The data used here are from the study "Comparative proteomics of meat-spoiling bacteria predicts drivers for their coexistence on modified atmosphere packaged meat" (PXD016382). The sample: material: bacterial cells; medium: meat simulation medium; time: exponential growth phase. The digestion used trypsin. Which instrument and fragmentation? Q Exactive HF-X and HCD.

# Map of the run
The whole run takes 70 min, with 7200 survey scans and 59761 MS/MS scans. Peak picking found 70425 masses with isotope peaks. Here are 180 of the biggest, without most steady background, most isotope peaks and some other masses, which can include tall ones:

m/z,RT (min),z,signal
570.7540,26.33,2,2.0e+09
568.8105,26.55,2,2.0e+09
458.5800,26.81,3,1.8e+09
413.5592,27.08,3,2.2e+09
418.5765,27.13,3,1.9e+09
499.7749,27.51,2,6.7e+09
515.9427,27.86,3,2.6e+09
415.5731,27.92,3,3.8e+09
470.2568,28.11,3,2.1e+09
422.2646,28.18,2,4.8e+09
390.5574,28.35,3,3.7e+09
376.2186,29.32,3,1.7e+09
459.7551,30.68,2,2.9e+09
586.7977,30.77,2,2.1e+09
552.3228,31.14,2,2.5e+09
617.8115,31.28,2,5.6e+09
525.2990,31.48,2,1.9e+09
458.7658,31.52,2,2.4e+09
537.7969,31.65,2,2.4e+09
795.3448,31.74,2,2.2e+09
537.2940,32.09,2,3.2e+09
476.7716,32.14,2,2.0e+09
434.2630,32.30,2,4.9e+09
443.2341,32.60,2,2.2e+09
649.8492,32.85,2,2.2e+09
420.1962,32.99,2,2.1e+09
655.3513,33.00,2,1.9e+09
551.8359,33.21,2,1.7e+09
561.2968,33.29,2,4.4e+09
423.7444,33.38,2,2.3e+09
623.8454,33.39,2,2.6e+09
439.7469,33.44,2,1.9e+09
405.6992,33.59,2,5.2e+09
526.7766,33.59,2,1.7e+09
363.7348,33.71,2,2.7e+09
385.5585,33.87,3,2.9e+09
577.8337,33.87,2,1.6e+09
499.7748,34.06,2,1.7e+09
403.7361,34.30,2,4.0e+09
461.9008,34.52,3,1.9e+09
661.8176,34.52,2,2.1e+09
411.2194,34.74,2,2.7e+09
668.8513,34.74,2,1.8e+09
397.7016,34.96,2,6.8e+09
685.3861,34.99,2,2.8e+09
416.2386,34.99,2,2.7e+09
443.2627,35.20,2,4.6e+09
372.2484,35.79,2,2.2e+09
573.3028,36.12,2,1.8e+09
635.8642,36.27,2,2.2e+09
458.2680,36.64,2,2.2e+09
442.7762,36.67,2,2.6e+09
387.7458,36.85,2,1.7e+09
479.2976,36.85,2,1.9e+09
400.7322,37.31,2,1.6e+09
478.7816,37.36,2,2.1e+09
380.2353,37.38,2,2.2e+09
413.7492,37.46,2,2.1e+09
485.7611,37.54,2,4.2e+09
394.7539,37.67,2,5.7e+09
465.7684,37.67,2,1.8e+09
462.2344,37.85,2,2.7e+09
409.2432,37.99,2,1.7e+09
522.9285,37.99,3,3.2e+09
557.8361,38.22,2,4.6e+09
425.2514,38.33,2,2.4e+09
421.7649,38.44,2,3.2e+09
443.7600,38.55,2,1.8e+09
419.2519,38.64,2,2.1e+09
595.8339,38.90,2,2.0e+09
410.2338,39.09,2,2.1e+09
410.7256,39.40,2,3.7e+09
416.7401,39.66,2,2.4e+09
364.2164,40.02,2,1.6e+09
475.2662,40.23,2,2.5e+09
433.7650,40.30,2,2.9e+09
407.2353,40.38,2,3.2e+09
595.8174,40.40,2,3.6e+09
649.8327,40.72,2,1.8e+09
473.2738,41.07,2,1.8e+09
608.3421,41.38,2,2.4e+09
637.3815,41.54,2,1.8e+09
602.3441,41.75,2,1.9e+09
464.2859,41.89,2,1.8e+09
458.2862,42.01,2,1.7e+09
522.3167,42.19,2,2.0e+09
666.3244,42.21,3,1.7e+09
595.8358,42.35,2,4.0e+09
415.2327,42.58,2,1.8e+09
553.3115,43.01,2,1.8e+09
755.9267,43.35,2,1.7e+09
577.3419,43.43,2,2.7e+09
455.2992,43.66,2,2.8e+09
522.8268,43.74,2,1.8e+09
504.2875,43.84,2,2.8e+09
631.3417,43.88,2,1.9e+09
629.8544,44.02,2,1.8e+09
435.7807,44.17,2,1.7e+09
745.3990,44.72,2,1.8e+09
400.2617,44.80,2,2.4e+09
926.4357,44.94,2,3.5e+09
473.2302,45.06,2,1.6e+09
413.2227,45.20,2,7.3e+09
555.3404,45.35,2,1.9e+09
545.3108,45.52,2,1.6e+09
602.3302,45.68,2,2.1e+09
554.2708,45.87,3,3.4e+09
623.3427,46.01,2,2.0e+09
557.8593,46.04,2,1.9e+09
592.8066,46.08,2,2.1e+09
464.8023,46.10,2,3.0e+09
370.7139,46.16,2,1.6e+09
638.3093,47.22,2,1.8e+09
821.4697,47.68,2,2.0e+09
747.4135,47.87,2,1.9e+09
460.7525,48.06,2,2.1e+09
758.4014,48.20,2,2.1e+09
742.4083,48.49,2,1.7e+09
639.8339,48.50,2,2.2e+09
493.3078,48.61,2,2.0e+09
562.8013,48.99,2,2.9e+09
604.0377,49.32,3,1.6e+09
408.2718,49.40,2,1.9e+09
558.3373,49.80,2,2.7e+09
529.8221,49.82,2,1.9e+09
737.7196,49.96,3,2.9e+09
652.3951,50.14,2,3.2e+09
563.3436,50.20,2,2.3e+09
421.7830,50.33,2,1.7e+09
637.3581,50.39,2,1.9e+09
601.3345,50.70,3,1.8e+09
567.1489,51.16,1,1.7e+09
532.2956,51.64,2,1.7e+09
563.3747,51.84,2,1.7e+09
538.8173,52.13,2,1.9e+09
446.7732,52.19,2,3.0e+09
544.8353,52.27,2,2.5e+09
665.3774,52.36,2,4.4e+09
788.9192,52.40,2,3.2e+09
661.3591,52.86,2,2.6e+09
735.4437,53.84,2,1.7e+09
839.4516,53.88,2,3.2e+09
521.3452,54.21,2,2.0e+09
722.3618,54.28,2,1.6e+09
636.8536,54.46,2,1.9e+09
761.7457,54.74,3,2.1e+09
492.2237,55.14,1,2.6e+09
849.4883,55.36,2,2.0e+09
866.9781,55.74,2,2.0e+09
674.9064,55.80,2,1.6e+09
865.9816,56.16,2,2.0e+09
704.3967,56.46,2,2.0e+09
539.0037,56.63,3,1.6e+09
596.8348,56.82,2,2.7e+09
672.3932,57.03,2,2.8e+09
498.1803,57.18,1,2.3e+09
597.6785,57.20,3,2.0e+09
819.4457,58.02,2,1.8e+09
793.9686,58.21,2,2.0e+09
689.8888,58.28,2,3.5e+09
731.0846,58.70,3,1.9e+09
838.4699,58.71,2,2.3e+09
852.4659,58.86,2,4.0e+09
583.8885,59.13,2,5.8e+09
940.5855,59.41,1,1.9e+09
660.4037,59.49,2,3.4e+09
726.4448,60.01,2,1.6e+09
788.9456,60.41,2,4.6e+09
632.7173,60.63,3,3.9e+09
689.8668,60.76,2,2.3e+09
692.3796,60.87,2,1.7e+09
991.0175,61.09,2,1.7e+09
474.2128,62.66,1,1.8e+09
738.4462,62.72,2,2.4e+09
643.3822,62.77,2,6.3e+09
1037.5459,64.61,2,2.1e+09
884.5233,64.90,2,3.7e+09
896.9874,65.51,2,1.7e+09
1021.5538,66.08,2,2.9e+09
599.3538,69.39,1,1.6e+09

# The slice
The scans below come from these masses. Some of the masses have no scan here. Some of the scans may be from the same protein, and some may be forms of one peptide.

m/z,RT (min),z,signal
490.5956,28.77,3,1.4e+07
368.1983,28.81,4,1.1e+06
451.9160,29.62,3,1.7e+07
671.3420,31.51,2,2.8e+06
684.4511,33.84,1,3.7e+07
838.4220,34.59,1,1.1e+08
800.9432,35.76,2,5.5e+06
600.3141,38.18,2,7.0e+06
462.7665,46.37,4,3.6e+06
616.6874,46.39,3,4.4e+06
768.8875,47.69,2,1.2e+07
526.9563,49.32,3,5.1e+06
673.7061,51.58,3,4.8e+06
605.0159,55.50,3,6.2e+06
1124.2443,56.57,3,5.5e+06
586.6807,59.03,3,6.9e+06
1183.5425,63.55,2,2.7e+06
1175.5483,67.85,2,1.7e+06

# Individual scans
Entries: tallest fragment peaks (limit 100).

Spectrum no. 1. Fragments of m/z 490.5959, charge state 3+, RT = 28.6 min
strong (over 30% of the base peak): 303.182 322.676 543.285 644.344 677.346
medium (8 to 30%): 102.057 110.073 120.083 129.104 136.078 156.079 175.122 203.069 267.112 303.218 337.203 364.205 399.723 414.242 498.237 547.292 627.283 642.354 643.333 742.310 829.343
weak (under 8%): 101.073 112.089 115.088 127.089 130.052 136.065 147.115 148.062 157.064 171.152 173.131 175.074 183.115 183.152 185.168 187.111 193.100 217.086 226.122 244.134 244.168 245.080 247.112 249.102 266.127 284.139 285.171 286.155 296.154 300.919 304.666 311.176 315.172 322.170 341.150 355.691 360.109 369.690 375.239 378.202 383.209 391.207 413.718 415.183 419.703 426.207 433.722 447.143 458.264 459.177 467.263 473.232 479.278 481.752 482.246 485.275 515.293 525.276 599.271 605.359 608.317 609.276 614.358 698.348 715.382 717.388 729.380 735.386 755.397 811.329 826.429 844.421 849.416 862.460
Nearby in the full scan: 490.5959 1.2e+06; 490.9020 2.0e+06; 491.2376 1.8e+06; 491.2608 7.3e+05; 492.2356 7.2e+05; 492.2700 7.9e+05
Ranked matches: {"KVNHEFAPGDTVR": 0.99}
Peak identities: 175.122 y1, 375.239 y3, 547.292 y5, 644.344 y6, 322.676 y6²⁺, 715.382 y7, 862.460 y8, 479.278 b4, 608.317 b5, 304.666 b5²⁺, 755.397 b6, 378.202 b6²⁺, 826.429 b7, 413.718 b7²⁺, 473.232 y4-NH3, 698.348 y7-NH3, 296.154 b5-NH3²⁺, 369.690 b6-NH3²⁺, 481.752 b9-H2O²⁺, 482.246 b9-NH3²⁺, 735.386 parent²⁺, 226.122 internal-APG, 341.150 internal-APGD, 102.057 immonium E, 110.073 immonium H, 112.089 immonium R-NH3, 120.083 immonium F

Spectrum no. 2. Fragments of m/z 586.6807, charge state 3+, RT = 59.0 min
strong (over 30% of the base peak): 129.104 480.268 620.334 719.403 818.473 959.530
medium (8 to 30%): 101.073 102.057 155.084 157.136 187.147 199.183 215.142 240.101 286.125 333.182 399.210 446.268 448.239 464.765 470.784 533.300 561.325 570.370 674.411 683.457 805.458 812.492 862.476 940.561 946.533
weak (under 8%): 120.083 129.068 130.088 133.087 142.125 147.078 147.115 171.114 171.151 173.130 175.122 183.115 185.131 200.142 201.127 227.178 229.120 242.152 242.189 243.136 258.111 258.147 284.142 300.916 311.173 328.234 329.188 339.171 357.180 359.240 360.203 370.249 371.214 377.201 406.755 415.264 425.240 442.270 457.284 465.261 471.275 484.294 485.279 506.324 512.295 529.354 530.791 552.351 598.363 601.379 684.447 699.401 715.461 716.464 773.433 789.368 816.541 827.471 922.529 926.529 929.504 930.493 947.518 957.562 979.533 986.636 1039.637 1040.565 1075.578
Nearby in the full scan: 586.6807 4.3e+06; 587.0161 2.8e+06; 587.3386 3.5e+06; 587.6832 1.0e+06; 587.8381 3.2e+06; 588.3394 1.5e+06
Ranked matches: {"IKQSLIEQVVSSLGEK": 0.99}
Peak identities: 147.115 y1, 333.182 y3, 446.268 y4, 533.300 y5, 620.334 y6, 719.403 y7, 360.203 y7²⁺, 818.473 y8, 946.533 y9, 1075.578 y10, 242.189 b2, 370.249 b3, 457.284 b4, 570.370 b5, 683.457 b6, 812.492 b7, 406.755 b7²⁺, 940.561 b8, 470.784 b8²⁺, 1039.637 b9, 129.104 y1-H2O, 130.088 y1-NH3, 258.147 y2-H2O, 929.504 y9-NH3, 464.765 y9-H2O²⁺, 465.261 y9-NH3²⁺, 171.114 internal-LG, 173.130 internal-SL-CO, 183.115 internal-SL-H2O, 199.183 internal-LI-CO, 201.127 internal-SL, 227.178 internal-LI, 240.101 internal-EQ-H2O, 243.136 internal-IE, 258.111 internal-EQ, 329.188 internal-QSL, 339.171 internal-EQV-H2O, 357.180 internal-EQV, 442.270 internal-QSLI, 101.073 immonium Q, 102.057 immonium E
Likely interfering peptide: ITPGMLLAAMR [z=2] - 175.122 y1, 215.142 b2, 377.201 y3, 448.239 y4, 561.325 y5, 674.411 y6, 805.458 y7, 862.476 y8, 959.530 y9

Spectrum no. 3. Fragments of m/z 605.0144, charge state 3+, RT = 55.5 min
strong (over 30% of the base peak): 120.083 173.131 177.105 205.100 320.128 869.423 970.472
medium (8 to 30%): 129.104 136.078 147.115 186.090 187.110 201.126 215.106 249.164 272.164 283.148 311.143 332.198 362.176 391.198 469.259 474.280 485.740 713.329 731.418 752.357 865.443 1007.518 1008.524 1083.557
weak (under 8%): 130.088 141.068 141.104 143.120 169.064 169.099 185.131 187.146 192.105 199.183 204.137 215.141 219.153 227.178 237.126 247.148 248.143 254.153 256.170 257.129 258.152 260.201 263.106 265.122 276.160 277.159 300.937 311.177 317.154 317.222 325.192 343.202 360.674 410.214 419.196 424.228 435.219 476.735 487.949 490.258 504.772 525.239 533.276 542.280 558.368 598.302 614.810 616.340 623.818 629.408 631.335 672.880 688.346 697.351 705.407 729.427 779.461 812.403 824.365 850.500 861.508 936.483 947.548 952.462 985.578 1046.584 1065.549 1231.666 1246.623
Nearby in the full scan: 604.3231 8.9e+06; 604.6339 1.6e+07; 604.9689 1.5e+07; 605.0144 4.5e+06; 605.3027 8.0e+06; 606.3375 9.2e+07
Ranked matches: {"ANAVILNAEETADKIIK": 0.90}
Peak identities: 147.115 y1, 260.201 y2, 187.146 y3²⁺, 1046.584 y9, 1231.666 y11, 616.340 y11²⁺, 672.880 y12²⁺, 729.427 y13²⁺, 186.090 b2, 257.129 b3, 129.104 y1-H2O, 130.088 y1-NH3, 169.064 b2-NH3, 1007.518 b10-H2O, 1008.524 b10-NH3
Likely interfering peptide: GFDVFYLTGVDEHGQK [z=3] - 205.100 b2, 320.128 b3, 332.198 y3, 419.196 b4, 469.259 y4, 598.302 y5, 713.329 y6, 812.403 y7, 869.423 y8, 970.472 y9, 1083.557 y10, 1246.623 y11

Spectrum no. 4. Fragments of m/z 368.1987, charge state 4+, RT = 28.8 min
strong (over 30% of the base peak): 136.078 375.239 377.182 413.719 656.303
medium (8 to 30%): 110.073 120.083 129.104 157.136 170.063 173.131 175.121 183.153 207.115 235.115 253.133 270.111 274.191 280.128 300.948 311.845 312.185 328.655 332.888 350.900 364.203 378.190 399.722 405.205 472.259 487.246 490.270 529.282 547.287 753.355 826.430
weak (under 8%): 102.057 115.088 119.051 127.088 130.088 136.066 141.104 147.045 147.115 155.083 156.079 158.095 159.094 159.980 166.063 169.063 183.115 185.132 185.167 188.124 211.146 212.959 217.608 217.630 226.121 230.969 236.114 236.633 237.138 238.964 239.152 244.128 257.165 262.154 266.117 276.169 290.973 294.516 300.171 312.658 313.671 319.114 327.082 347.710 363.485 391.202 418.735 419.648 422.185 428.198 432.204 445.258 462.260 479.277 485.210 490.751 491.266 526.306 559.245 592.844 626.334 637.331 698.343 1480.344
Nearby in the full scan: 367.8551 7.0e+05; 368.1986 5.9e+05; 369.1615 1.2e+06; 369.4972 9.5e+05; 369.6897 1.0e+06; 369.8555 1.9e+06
Same neutral mass as scan 1, in a different charge state and at about the same time. The peaks in common include that scan's b4, b7, b7²⁺, y1, y3 and y5.
Ranked matches: {"KVNHEFAPGDTVR": 0.99}
Peak identities: 175.121 y1, 274.191 y2, 375.239 y3, 188.124 y3²⁺, 490.270 y4, 547.287 y5, 479.277 b4, 826.430 b7, 413.719 b7²⁺, 490.751 b9²⁺, 158.095 y1-NH3, 257.165 y2-NH3, 472.259 y4-H2O, 236.633 y4-H2O²⁺, 529.282 y5-H2O, 626.334 y6-H2O, 313.671 y6-H2O²⁺, 698.343 y7-NH3, 487.246 y9-H2O²⁺, 211.146 b2-NH3, 405.205 b7-NH3²⁺, 226.121 internal-APG, 270.111 internal-PGD, 102.057 immonium E, 110.073 immonium H, 120.083 immonium F

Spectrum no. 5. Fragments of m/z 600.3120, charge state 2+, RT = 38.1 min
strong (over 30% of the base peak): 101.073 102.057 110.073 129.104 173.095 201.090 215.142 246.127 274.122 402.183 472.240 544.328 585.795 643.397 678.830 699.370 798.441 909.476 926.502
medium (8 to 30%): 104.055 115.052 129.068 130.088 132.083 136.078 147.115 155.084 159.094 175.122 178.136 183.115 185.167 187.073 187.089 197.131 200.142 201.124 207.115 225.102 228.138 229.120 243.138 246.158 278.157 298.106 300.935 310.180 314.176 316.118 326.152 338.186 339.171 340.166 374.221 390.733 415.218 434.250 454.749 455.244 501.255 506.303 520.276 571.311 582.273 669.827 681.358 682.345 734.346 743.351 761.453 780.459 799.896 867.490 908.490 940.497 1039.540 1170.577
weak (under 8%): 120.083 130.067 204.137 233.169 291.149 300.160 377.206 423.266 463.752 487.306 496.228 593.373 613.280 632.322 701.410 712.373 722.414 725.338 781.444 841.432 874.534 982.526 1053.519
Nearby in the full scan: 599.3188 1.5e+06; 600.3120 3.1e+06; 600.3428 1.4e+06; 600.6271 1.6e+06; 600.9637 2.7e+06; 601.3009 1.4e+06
Ranked matches: {"SWQVQVGHMK": 0.99}
Peak identities: 147.115 y1, 278.157 y2, 415.218 y3, 472.240 y4, 571.311 y5, 699.370 y6, 798.441 y7, 926.502 y8, 463.752 y8²⁺, 274.122 b2, 402.183 b3, 501.255 b4, 129.104 y1-H2O, 130.088 y1-NH3, 682.345 y6-NH3, 909.476 y8-NH3, 455.244 y8-NH3²⁺, 246.127 a2, 101.073 immonium Q, 104.055 immonium M, 110.073 immonium H, 159.094 immonium W
Likely interfering peptide: AEIEGEMGDSHVGLQAR [z=3] - 175.122 y1, 201.090 b2, 246.158 y2, 314.176 b3, 374.221 y3, 487.306 y4, 544.328 y5, 643.397 y6, 780.459 y7, 867.490 y8, 982.526 y9, 1039.540 y10

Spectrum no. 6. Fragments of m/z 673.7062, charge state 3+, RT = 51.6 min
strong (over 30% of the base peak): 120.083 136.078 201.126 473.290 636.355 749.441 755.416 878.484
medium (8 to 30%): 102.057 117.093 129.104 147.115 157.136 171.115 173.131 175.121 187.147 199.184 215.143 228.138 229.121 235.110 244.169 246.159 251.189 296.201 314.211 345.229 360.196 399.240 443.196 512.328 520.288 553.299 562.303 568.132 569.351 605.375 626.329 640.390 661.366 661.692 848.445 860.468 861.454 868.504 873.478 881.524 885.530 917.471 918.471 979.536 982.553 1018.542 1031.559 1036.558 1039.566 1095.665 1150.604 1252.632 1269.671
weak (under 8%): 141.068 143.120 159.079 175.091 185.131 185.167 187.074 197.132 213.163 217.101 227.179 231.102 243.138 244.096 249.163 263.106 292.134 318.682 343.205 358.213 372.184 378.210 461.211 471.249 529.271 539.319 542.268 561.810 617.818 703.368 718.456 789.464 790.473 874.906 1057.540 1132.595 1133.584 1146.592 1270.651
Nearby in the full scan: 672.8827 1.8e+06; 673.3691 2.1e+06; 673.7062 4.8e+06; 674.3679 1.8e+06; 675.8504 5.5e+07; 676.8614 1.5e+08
Ranked matches: {"RLEIGADLNGTELYQVAR via the M+1 peak": 0.99}
Peak identities: 175.121 y1, 246.159 y2, 345.229 y3, 473.290 y4, 636.355 y5, 318.682 y5²⁺, 749.441 y6, 878.484 y7, 979.536 y8, 1036.558 y9, 1150.604 y10, 399.240 b3, 512.328 b4, 569.351 b5, 640.390 b6, 755.416 b7, 378.210 b7²⁺, 868.504 b8, 982.553 b9, 1039.566 b10, 520.288 b10²⁺, 1269.671 b12, 860.468 y7-H2O, 861.454 y7-NH3, 1018.542 y9-H2O, 1132.595 y10-H2O, 1133.584 y10-NH3, 561.810 b11-H2O²⁺, 562.303 b11-NH3²⁺, 1252.632 b12-NH3, 626.329 b12-H2O²⁺, 141.068 internal-GT-H2O, 143.120 internal-IG-CO, 159.079 internal-GT, 171.115 internal-IG, 187.074 internal-AD, 201.126 internal-DL-CO, 215.143 internal-LE-CO, 228.138 internal-LN, 229.121 internal-DL, 231.102 internal-TE, 243.138 internal-LE, 244.096 internal-GAD, 292.134 internal-YQ, 102.057 immonium E, 136.078 immonium Y

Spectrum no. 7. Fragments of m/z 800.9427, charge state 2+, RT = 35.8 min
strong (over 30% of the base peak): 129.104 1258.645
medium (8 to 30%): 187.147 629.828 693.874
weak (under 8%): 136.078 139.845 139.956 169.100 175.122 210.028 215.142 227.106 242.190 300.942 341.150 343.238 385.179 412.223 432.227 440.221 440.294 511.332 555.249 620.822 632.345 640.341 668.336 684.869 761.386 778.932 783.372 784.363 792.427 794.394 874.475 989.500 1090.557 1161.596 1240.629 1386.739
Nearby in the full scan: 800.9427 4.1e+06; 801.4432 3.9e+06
Ranked matches: {"TLKPATDIETVQER": 0.99}
Peak identities: 175.122 y1, 432.227 y3, 632.345 y5, 761.386 y6, 874.475 y7, 989.500 y8, 1090.557 y9, 1161.596 y10, 1258.645 y11, 629.828 y11²⁺, 1386.739 y12, 693.874 y12²⁺, 215.142 b2, 343.238 b3, 440.294 b4, 511.332 b5, 1240.629 y11-H2O, 620.822 y11-H2O²⁺, 684.869 y12-H2O²⁺, 187.147 a2, 792.427 parent-NH3²⁺, 169.100 internal-PA, 242.190 internal-LK, 385.179 internal-PATD

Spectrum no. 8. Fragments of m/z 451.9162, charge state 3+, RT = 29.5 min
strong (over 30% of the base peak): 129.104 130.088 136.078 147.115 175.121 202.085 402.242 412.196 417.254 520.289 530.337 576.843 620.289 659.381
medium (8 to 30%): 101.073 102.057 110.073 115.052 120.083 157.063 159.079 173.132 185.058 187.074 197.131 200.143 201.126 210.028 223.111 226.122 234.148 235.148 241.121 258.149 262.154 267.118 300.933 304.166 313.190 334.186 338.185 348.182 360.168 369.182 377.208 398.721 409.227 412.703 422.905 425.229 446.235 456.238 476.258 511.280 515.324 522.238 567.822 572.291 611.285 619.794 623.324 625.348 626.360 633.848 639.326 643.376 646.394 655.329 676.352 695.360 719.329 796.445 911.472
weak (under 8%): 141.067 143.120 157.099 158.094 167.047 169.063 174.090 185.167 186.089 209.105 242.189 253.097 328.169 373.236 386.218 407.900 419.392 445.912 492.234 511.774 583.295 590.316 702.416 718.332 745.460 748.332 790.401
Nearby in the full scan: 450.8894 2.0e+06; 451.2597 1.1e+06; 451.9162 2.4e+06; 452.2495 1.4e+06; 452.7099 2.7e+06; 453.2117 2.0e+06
Ranked matches: {"SNLKDHELIER": 0.99}
Peak identities: 175.121 y1, 304.166 y2, 417.254 y3, 530.337 y4, 659.381 y5, 796.445 y6, 398.721 y6²⁺, 911.472 y7, 456.238 y7²⁺, 520.289 y8²⁺, 633.848 y10²⁺, 422.905 y10³⁺, 202.085 b2, 695.360 b6, 348.182 b6²⁺, 412.703 b7²⁺, 590.316 b10²⁺, 158.094 y1-NH3, 511.280 y8-H2O²⁺, 511.774 y8-NH3²⁺, 567.822 y9-H2O²⁺, 185.058 b2-NH3, 174.090 a2, 445.912 parent-H2O³⁺, 446.235 parent-NH3³⁺, 102.057 immonium E, 110.073 immonium H

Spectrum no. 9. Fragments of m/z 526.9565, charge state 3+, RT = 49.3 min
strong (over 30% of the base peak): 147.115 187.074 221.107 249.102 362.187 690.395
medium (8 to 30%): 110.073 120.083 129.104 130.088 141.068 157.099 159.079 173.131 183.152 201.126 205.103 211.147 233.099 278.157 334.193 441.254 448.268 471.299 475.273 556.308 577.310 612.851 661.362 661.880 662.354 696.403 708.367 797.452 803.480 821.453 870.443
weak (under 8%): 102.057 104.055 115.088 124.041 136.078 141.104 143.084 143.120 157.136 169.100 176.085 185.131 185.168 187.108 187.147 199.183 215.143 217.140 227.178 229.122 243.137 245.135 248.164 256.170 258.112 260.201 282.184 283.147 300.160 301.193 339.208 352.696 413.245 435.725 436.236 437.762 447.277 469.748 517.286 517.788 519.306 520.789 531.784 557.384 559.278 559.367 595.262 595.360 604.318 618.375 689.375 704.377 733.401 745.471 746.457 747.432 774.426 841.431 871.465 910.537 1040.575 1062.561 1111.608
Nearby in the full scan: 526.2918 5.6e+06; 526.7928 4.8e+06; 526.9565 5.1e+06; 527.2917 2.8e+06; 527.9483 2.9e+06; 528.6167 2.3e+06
Ranked matches: {"GEAPLAGIHDVGMALK": 0.99}
Peak identities: 147.115 y1, 260.201 y2, 519.306 y5, 618.375 y6, 733.401 y7, 1040.575 y10, 520.789 y10²⁺, 1111.608 y11, 556.308 y11²⁺, 612.851 y12²⁺, 441.254 y13³⁺, 187.074 b2, 258.112 b3, 129.104 y1-H2O, 130.088 y1-NH3, 159.079 a2, 282.184 internal-APL, 339.208 internal-PLAG, 102.057 immonium E, 104.055 immonium M, 110.073 immonium H

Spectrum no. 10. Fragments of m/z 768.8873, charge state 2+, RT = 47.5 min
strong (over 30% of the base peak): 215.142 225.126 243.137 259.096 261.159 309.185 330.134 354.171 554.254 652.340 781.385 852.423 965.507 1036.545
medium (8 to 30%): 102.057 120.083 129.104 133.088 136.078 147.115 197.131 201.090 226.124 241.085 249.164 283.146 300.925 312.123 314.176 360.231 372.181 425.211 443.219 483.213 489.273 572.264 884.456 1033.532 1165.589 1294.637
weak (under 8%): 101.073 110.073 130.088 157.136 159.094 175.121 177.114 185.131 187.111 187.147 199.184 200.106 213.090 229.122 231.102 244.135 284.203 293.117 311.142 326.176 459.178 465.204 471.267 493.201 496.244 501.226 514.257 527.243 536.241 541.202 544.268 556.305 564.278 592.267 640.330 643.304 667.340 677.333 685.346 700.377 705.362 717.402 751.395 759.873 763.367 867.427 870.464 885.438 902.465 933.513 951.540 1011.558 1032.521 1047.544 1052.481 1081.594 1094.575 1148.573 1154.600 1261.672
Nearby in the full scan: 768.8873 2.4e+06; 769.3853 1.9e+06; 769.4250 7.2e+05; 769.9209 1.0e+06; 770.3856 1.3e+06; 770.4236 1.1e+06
Ranked matches: {"ELEEALAEYEVNK": 0.99}
Peak identities: 147.115 y1, 261.159 y2, 360.231 y3, 489.273 y4, 652.340 y5, 781.385 y6, 852.423 y7, 965.507 y8, 1036.545 y9, 1165.589 y10, 1294.637 y11, 243.137 b2, 372.181 b3, 501.226 b4, 572.264 b5, 685.346 b6, 885.438 b8, 129.104 y1-H2O, 130.088 y1-NH3, 244.135 y2-NH3, 471.267 y4-H2O, 763.367 y6-H2O, 1148.573 y10-NH3, 225.126 b2-H2O, 354.171 b3-H2O, 483.213 b4-H2O, 554.254 b5-H2O, 667.340 b6-H2O, 867.427 b8-H2O, 102.057 a1, 215.142 a2, 544.268 a5, 759.873 parent-H2O²⁺, 157.136 internal-AL-CO, 185.131 internal-AL, 201.090 internal-EA, 229.122 internal-EV, 231.102 internal-EE-CO, 241.085 internal-EE-H2O, 259.096 internal-EE, 293.117 internal-EY, 312.123 internal-EEA-H2O, 314.176 internal-EAL, 330.134 internal-EEA, 443.219 internal-LEEA, 493.201 internal-AEYE, 136.078 immonium Y

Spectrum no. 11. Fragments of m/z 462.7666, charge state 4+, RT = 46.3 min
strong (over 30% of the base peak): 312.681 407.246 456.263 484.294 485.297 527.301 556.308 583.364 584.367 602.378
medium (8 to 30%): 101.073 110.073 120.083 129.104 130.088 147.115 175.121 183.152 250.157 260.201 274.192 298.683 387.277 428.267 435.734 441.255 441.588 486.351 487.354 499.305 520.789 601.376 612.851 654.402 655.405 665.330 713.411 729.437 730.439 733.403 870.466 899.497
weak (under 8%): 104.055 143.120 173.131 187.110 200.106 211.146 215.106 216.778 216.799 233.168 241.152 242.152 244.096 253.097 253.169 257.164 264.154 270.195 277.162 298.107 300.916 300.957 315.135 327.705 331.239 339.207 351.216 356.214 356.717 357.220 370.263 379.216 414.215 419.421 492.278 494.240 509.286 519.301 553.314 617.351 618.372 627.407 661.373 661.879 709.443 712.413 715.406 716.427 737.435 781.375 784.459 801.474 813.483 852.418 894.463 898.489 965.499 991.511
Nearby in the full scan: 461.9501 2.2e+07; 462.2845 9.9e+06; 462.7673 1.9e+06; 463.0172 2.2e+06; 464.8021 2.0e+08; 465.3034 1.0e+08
Compared with scan 9, the neutral mass is about 269.19 Da heavier. Recurring here: that scan's y2, y5, y6, y7, y10²⁺, y11²⁺, y12²⁺ and y13³⁺. Moved by the same mass: that scan's b2 to 456.263 (b4 here), b3 to 527.301 (b5 here).
Ranked matches: {"LRGEAPLAGIHDVGMALK": 0.99}
Peak identities: 147.115 y1, 260.201 y2, 331.239 y3, 519.301 y5, 618.372 y6, 733.403 y7, 870.466 y8, 435.734 y8²⁺, 492.278 y9²⁺, 520.789 y10²⁺, 556.308 y11²⁺, 612.851 y12²⁺, 661.373 y13²⁺, 441.255 y13³⁺, 270.195 b2, 456.263 b4, 527.301 b5, 264.154 b5²⁺, 312.681 b6²⁺, 737.435 b7, 129.104 y1-H2O, 130.088 y1-NH3, 253.169 b2-NH3, 509.286 b5-H2O, 428.267 a4, 499.305 a5, 709.443 a7, 242.152 internal-LAG, 339.207 internal-PLAG, 379.216 internal-AGIH, 414.215 internal-RGEA, 104.055 immonium M, 110.073 immonium H, 441.588 y13³⁺ M+1, 661.879 y13²⁺ M+1

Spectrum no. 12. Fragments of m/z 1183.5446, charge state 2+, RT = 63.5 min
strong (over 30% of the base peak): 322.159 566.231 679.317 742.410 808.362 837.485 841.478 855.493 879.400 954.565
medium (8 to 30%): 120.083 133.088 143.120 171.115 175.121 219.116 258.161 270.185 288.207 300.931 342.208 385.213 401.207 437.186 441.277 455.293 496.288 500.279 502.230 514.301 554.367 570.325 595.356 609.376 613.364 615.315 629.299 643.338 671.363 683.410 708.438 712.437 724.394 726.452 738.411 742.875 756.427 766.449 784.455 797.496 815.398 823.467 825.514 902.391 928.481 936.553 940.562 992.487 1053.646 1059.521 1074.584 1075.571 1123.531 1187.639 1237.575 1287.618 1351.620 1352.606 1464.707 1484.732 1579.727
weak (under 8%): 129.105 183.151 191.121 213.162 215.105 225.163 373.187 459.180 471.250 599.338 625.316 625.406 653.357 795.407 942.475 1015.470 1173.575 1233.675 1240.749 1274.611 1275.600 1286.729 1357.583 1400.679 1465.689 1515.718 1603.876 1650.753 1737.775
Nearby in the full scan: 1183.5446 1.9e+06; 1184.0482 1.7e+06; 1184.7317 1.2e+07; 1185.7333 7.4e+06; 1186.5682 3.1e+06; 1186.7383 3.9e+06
Ranked matches: {"GLVDEDSADLNNMIAELEDM[Oxidation]R": 0.99}
Peak identities: 175.121 y1, 322.159 y2, 437.186 y3, 566.231 y4, 679.317 y5, 808.362 y6, 879.400 y7, 992.487 y8, 1123.531 y9, 1237.575 y10, 1351.620 y11, 1464.707 y12, 1579.727 y13, 1650.753 y14, 171.115 b2, 270.185 b3, 385.213 b4, 902.391 b9, 1015.470 b10, 258.161 y2-CH4SO, 373.187 y3-CH4SO, 502.230 y4-CH4SO, 615.315 y5-CH4SO, 815.398 y7-CH4SO, 928.481 y8-CH4SO, 1173.575 y10-CH4SO, 1287.618 y11-CH4SO, 1357.583 b13-NH3, 143.120 a2, 459.180 internal-VDED

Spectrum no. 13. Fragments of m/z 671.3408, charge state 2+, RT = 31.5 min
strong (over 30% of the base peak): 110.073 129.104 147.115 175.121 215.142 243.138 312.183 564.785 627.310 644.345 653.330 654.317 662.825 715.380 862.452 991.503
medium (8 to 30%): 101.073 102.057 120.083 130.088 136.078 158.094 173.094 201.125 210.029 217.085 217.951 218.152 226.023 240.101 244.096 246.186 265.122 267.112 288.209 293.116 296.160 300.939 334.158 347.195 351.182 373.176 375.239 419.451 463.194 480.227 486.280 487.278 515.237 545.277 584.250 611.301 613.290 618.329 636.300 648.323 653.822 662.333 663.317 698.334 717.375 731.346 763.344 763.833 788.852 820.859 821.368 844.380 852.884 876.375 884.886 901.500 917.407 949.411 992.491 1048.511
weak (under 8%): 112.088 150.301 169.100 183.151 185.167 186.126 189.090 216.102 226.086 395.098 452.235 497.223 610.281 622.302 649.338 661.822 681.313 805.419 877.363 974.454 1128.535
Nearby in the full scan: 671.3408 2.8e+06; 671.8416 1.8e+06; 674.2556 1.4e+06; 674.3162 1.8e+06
Against scan 4, this peptide measures about 128.10 Da lighter. Recurring here: that scan's y1 and y3. Shifted by that mass: scan 4's b4 to 351.182 (b3 here), b7 to 698.334 (b6 here).
Ranked matches: {"VNHEFAPGDTVR": 0.99}
Peak identities: 175.121 y1, 375.239 y3, 644.345 y6, 715.380 y7, 862.452 y8, 991.503 y9, 564.785 y10²⁺, 351.182 b3, 480.227 b4, 698.334 b6, 158.094 y1-NH3, 627.310 y6-NH3, 613.290 y11-NH3²⁺, 334.158 b3-NH3, 463.194 b4-NH3, 681.313 b6-NH3, 186.126 a2, 662.333 parent-H2O²⁺, 662.825 parent-NH3²⁺, 373.176 internal-GDTV, 102.057 immonium E, 110.073 immonium H, 112.088 immonium R-NH3, 120.083 immonium F

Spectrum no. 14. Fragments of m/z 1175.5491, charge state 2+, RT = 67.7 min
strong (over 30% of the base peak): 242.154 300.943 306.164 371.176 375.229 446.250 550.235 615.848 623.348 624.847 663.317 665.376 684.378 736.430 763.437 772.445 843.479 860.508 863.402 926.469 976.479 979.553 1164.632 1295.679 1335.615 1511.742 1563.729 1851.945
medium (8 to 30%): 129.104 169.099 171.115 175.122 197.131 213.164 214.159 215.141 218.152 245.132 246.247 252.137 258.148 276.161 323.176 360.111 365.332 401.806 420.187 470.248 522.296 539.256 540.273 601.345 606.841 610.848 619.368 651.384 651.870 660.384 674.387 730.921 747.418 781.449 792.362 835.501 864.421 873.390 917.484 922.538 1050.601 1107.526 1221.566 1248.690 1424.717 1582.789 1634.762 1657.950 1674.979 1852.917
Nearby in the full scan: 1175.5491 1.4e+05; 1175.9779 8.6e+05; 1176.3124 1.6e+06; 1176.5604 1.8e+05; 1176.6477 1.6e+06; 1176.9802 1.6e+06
Compared with scan 12, the neutral mass is about 15.99 Da lighter. The peaks in common include scan 12's b2 and y1. Moved by the same mass: that scan's y2 to 306.164, y4 to 550.235, y5 to 663.317, y6 to 792.362, y7 to 863.402.
Ranked matches: {"GLVDEDSADLNNMIAELEDMR": 0.99}
Peak identities: 175.122 y1, 306.164 y2, 550.235 y4, 663.317 y5, 792.362 y6, 863.402 y7, 976.479 y8, 1107.526 y9, 1221.566 y10, 1335.615 y11, 1563.729 y13, 1634.762 y14, 171.115 b2

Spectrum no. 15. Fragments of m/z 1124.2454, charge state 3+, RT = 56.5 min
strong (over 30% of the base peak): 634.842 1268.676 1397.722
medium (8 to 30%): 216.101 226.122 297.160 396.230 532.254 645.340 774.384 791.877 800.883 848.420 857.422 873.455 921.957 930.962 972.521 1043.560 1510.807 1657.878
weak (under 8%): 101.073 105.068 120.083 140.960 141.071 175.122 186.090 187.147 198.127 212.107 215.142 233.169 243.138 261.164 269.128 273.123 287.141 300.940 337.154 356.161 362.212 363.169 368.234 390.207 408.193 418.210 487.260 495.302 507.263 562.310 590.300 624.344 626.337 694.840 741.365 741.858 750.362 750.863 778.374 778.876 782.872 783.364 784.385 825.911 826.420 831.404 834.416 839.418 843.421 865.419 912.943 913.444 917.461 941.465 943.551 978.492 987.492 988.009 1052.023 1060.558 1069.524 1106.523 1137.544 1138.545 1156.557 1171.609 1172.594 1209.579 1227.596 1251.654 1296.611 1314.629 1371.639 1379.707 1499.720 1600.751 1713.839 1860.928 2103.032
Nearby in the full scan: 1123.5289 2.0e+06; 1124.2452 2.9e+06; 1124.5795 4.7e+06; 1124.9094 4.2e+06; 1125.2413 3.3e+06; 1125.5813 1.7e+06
Ranked matches: {"SQFGGIVHDQSASGQTLFIEPQAVVELNNER": 0.99}
Peak identities: 175.122 y1, 418.210 y3, 532.254 y4, 645.340 y5, 774.384 y6, 873.455 y7, 972.521 y8, 1043.560 y9, 1171.609 y10, 1268.676 y11, 634.842 y11²⁺, 1397.722 y12, 1510.807 y13, 1657.878 y14, 216.101 b2, 363.169 b3, 590.300 b6, 941.465 b9, 1069.524 b10, 1156.557 b11, 1227.596 b12, 1314.629 b13, 1371.639 b14, 1499.720 b15, 750.362 b15²⁺, 1600.751 b16, 800.883 b16²⁺, 1713.839 b17, 857.422 b17²⁺, 1860.928 b18, 930.962 b18²⁺, 987.492 b19²⁺, 2103.032 b20, 1052.023 b20²⁺, 287.141 y2-NH3, 1251.654 y11-NH3, 1379.707 y12-H2O, 1138.545 b11-H2O, 1209.579 b12-H2O, 1296.611 b13-H2O, 791.877 b16-H2O²⁺, 848.420 b17-H2O²⁺, 921.957 b18-H2O²⁺, 978.492 b19-H2O²⁺, 562.310 a6, 186.090 internal-GQ, 187.147 internal-TL-CO, 198.127 internal-PQ-CO, 215.142 internal-TL, 226.122 internal-PQ, 233.169 internal-LF-CO, 243.138 internal-IE, 261.164 internal-LF, 273.123 internal-SGQ, 297.160 internal-PQA, 362.212 internal-TLF, 390.207 internal-FIE, 396.230 internal-PQAV, 487.260 internal-FIEP, 495.302 internal-PQAVV, 624.344 internal-PQAVVE, 101.073 immonium Q, 120.083 immonium F, 750.863 b15²⁺ M+1

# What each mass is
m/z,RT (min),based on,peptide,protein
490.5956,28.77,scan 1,KVNHEFAPGDTVR,mutSB
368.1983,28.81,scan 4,KVNHEFAPGDTVR,mutSB
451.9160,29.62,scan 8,SNLKDHELIER,mutSB
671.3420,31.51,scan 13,VNHEFAPGDTVR,mutSB
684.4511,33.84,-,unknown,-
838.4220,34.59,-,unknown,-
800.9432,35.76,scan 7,TLKPATDIETVQER,mutSB
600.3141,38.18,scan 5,SWQVQVGHMK,mutSB
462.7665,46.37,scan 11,LRGEAPLAGIHDVGMALK,mutSB
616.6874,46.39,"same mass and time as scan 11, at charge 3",LRGEAPLAGIHDVGMALK,mutSB
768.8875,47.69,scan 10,ELEEALAEYEVNK,mutSB
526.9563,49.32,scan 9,GEAPLAGIHDVGMALK,mutSB
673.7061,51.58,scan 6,RLEIGADLNGTELYQVAR via the M+1 peak,mutSB
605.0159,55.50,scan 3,ANAVILNAEETADKIIK,mutSB
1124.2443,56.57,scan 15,SQFGGIVHDQSASGQTLFIEPQAVVELNNER,mutSB
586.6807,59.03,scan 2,IKQSLIEQVVSSLGEK,mutSB
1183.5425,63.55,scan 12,GLVDEDSADLNNMIAELEDM[Oxidation]R,mutSB
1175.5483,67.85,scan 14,GLVDEDSADLNNMIAELEDMR,mutSB

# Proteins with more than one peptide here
- Scans 1, 2, 3, 4, 5, 6, 7, 8, 9, 10, 11, 12, 13, 14 and 15: 13 peptides of Endonuclease MutS2 (mutSB, A0A1D2L830). These scans cover residues 14-29, 33-46, 59-94, 207-237, 510-530, 553-565, 576-592, 603-613, 635-647 and 665-674 of its 784 residues.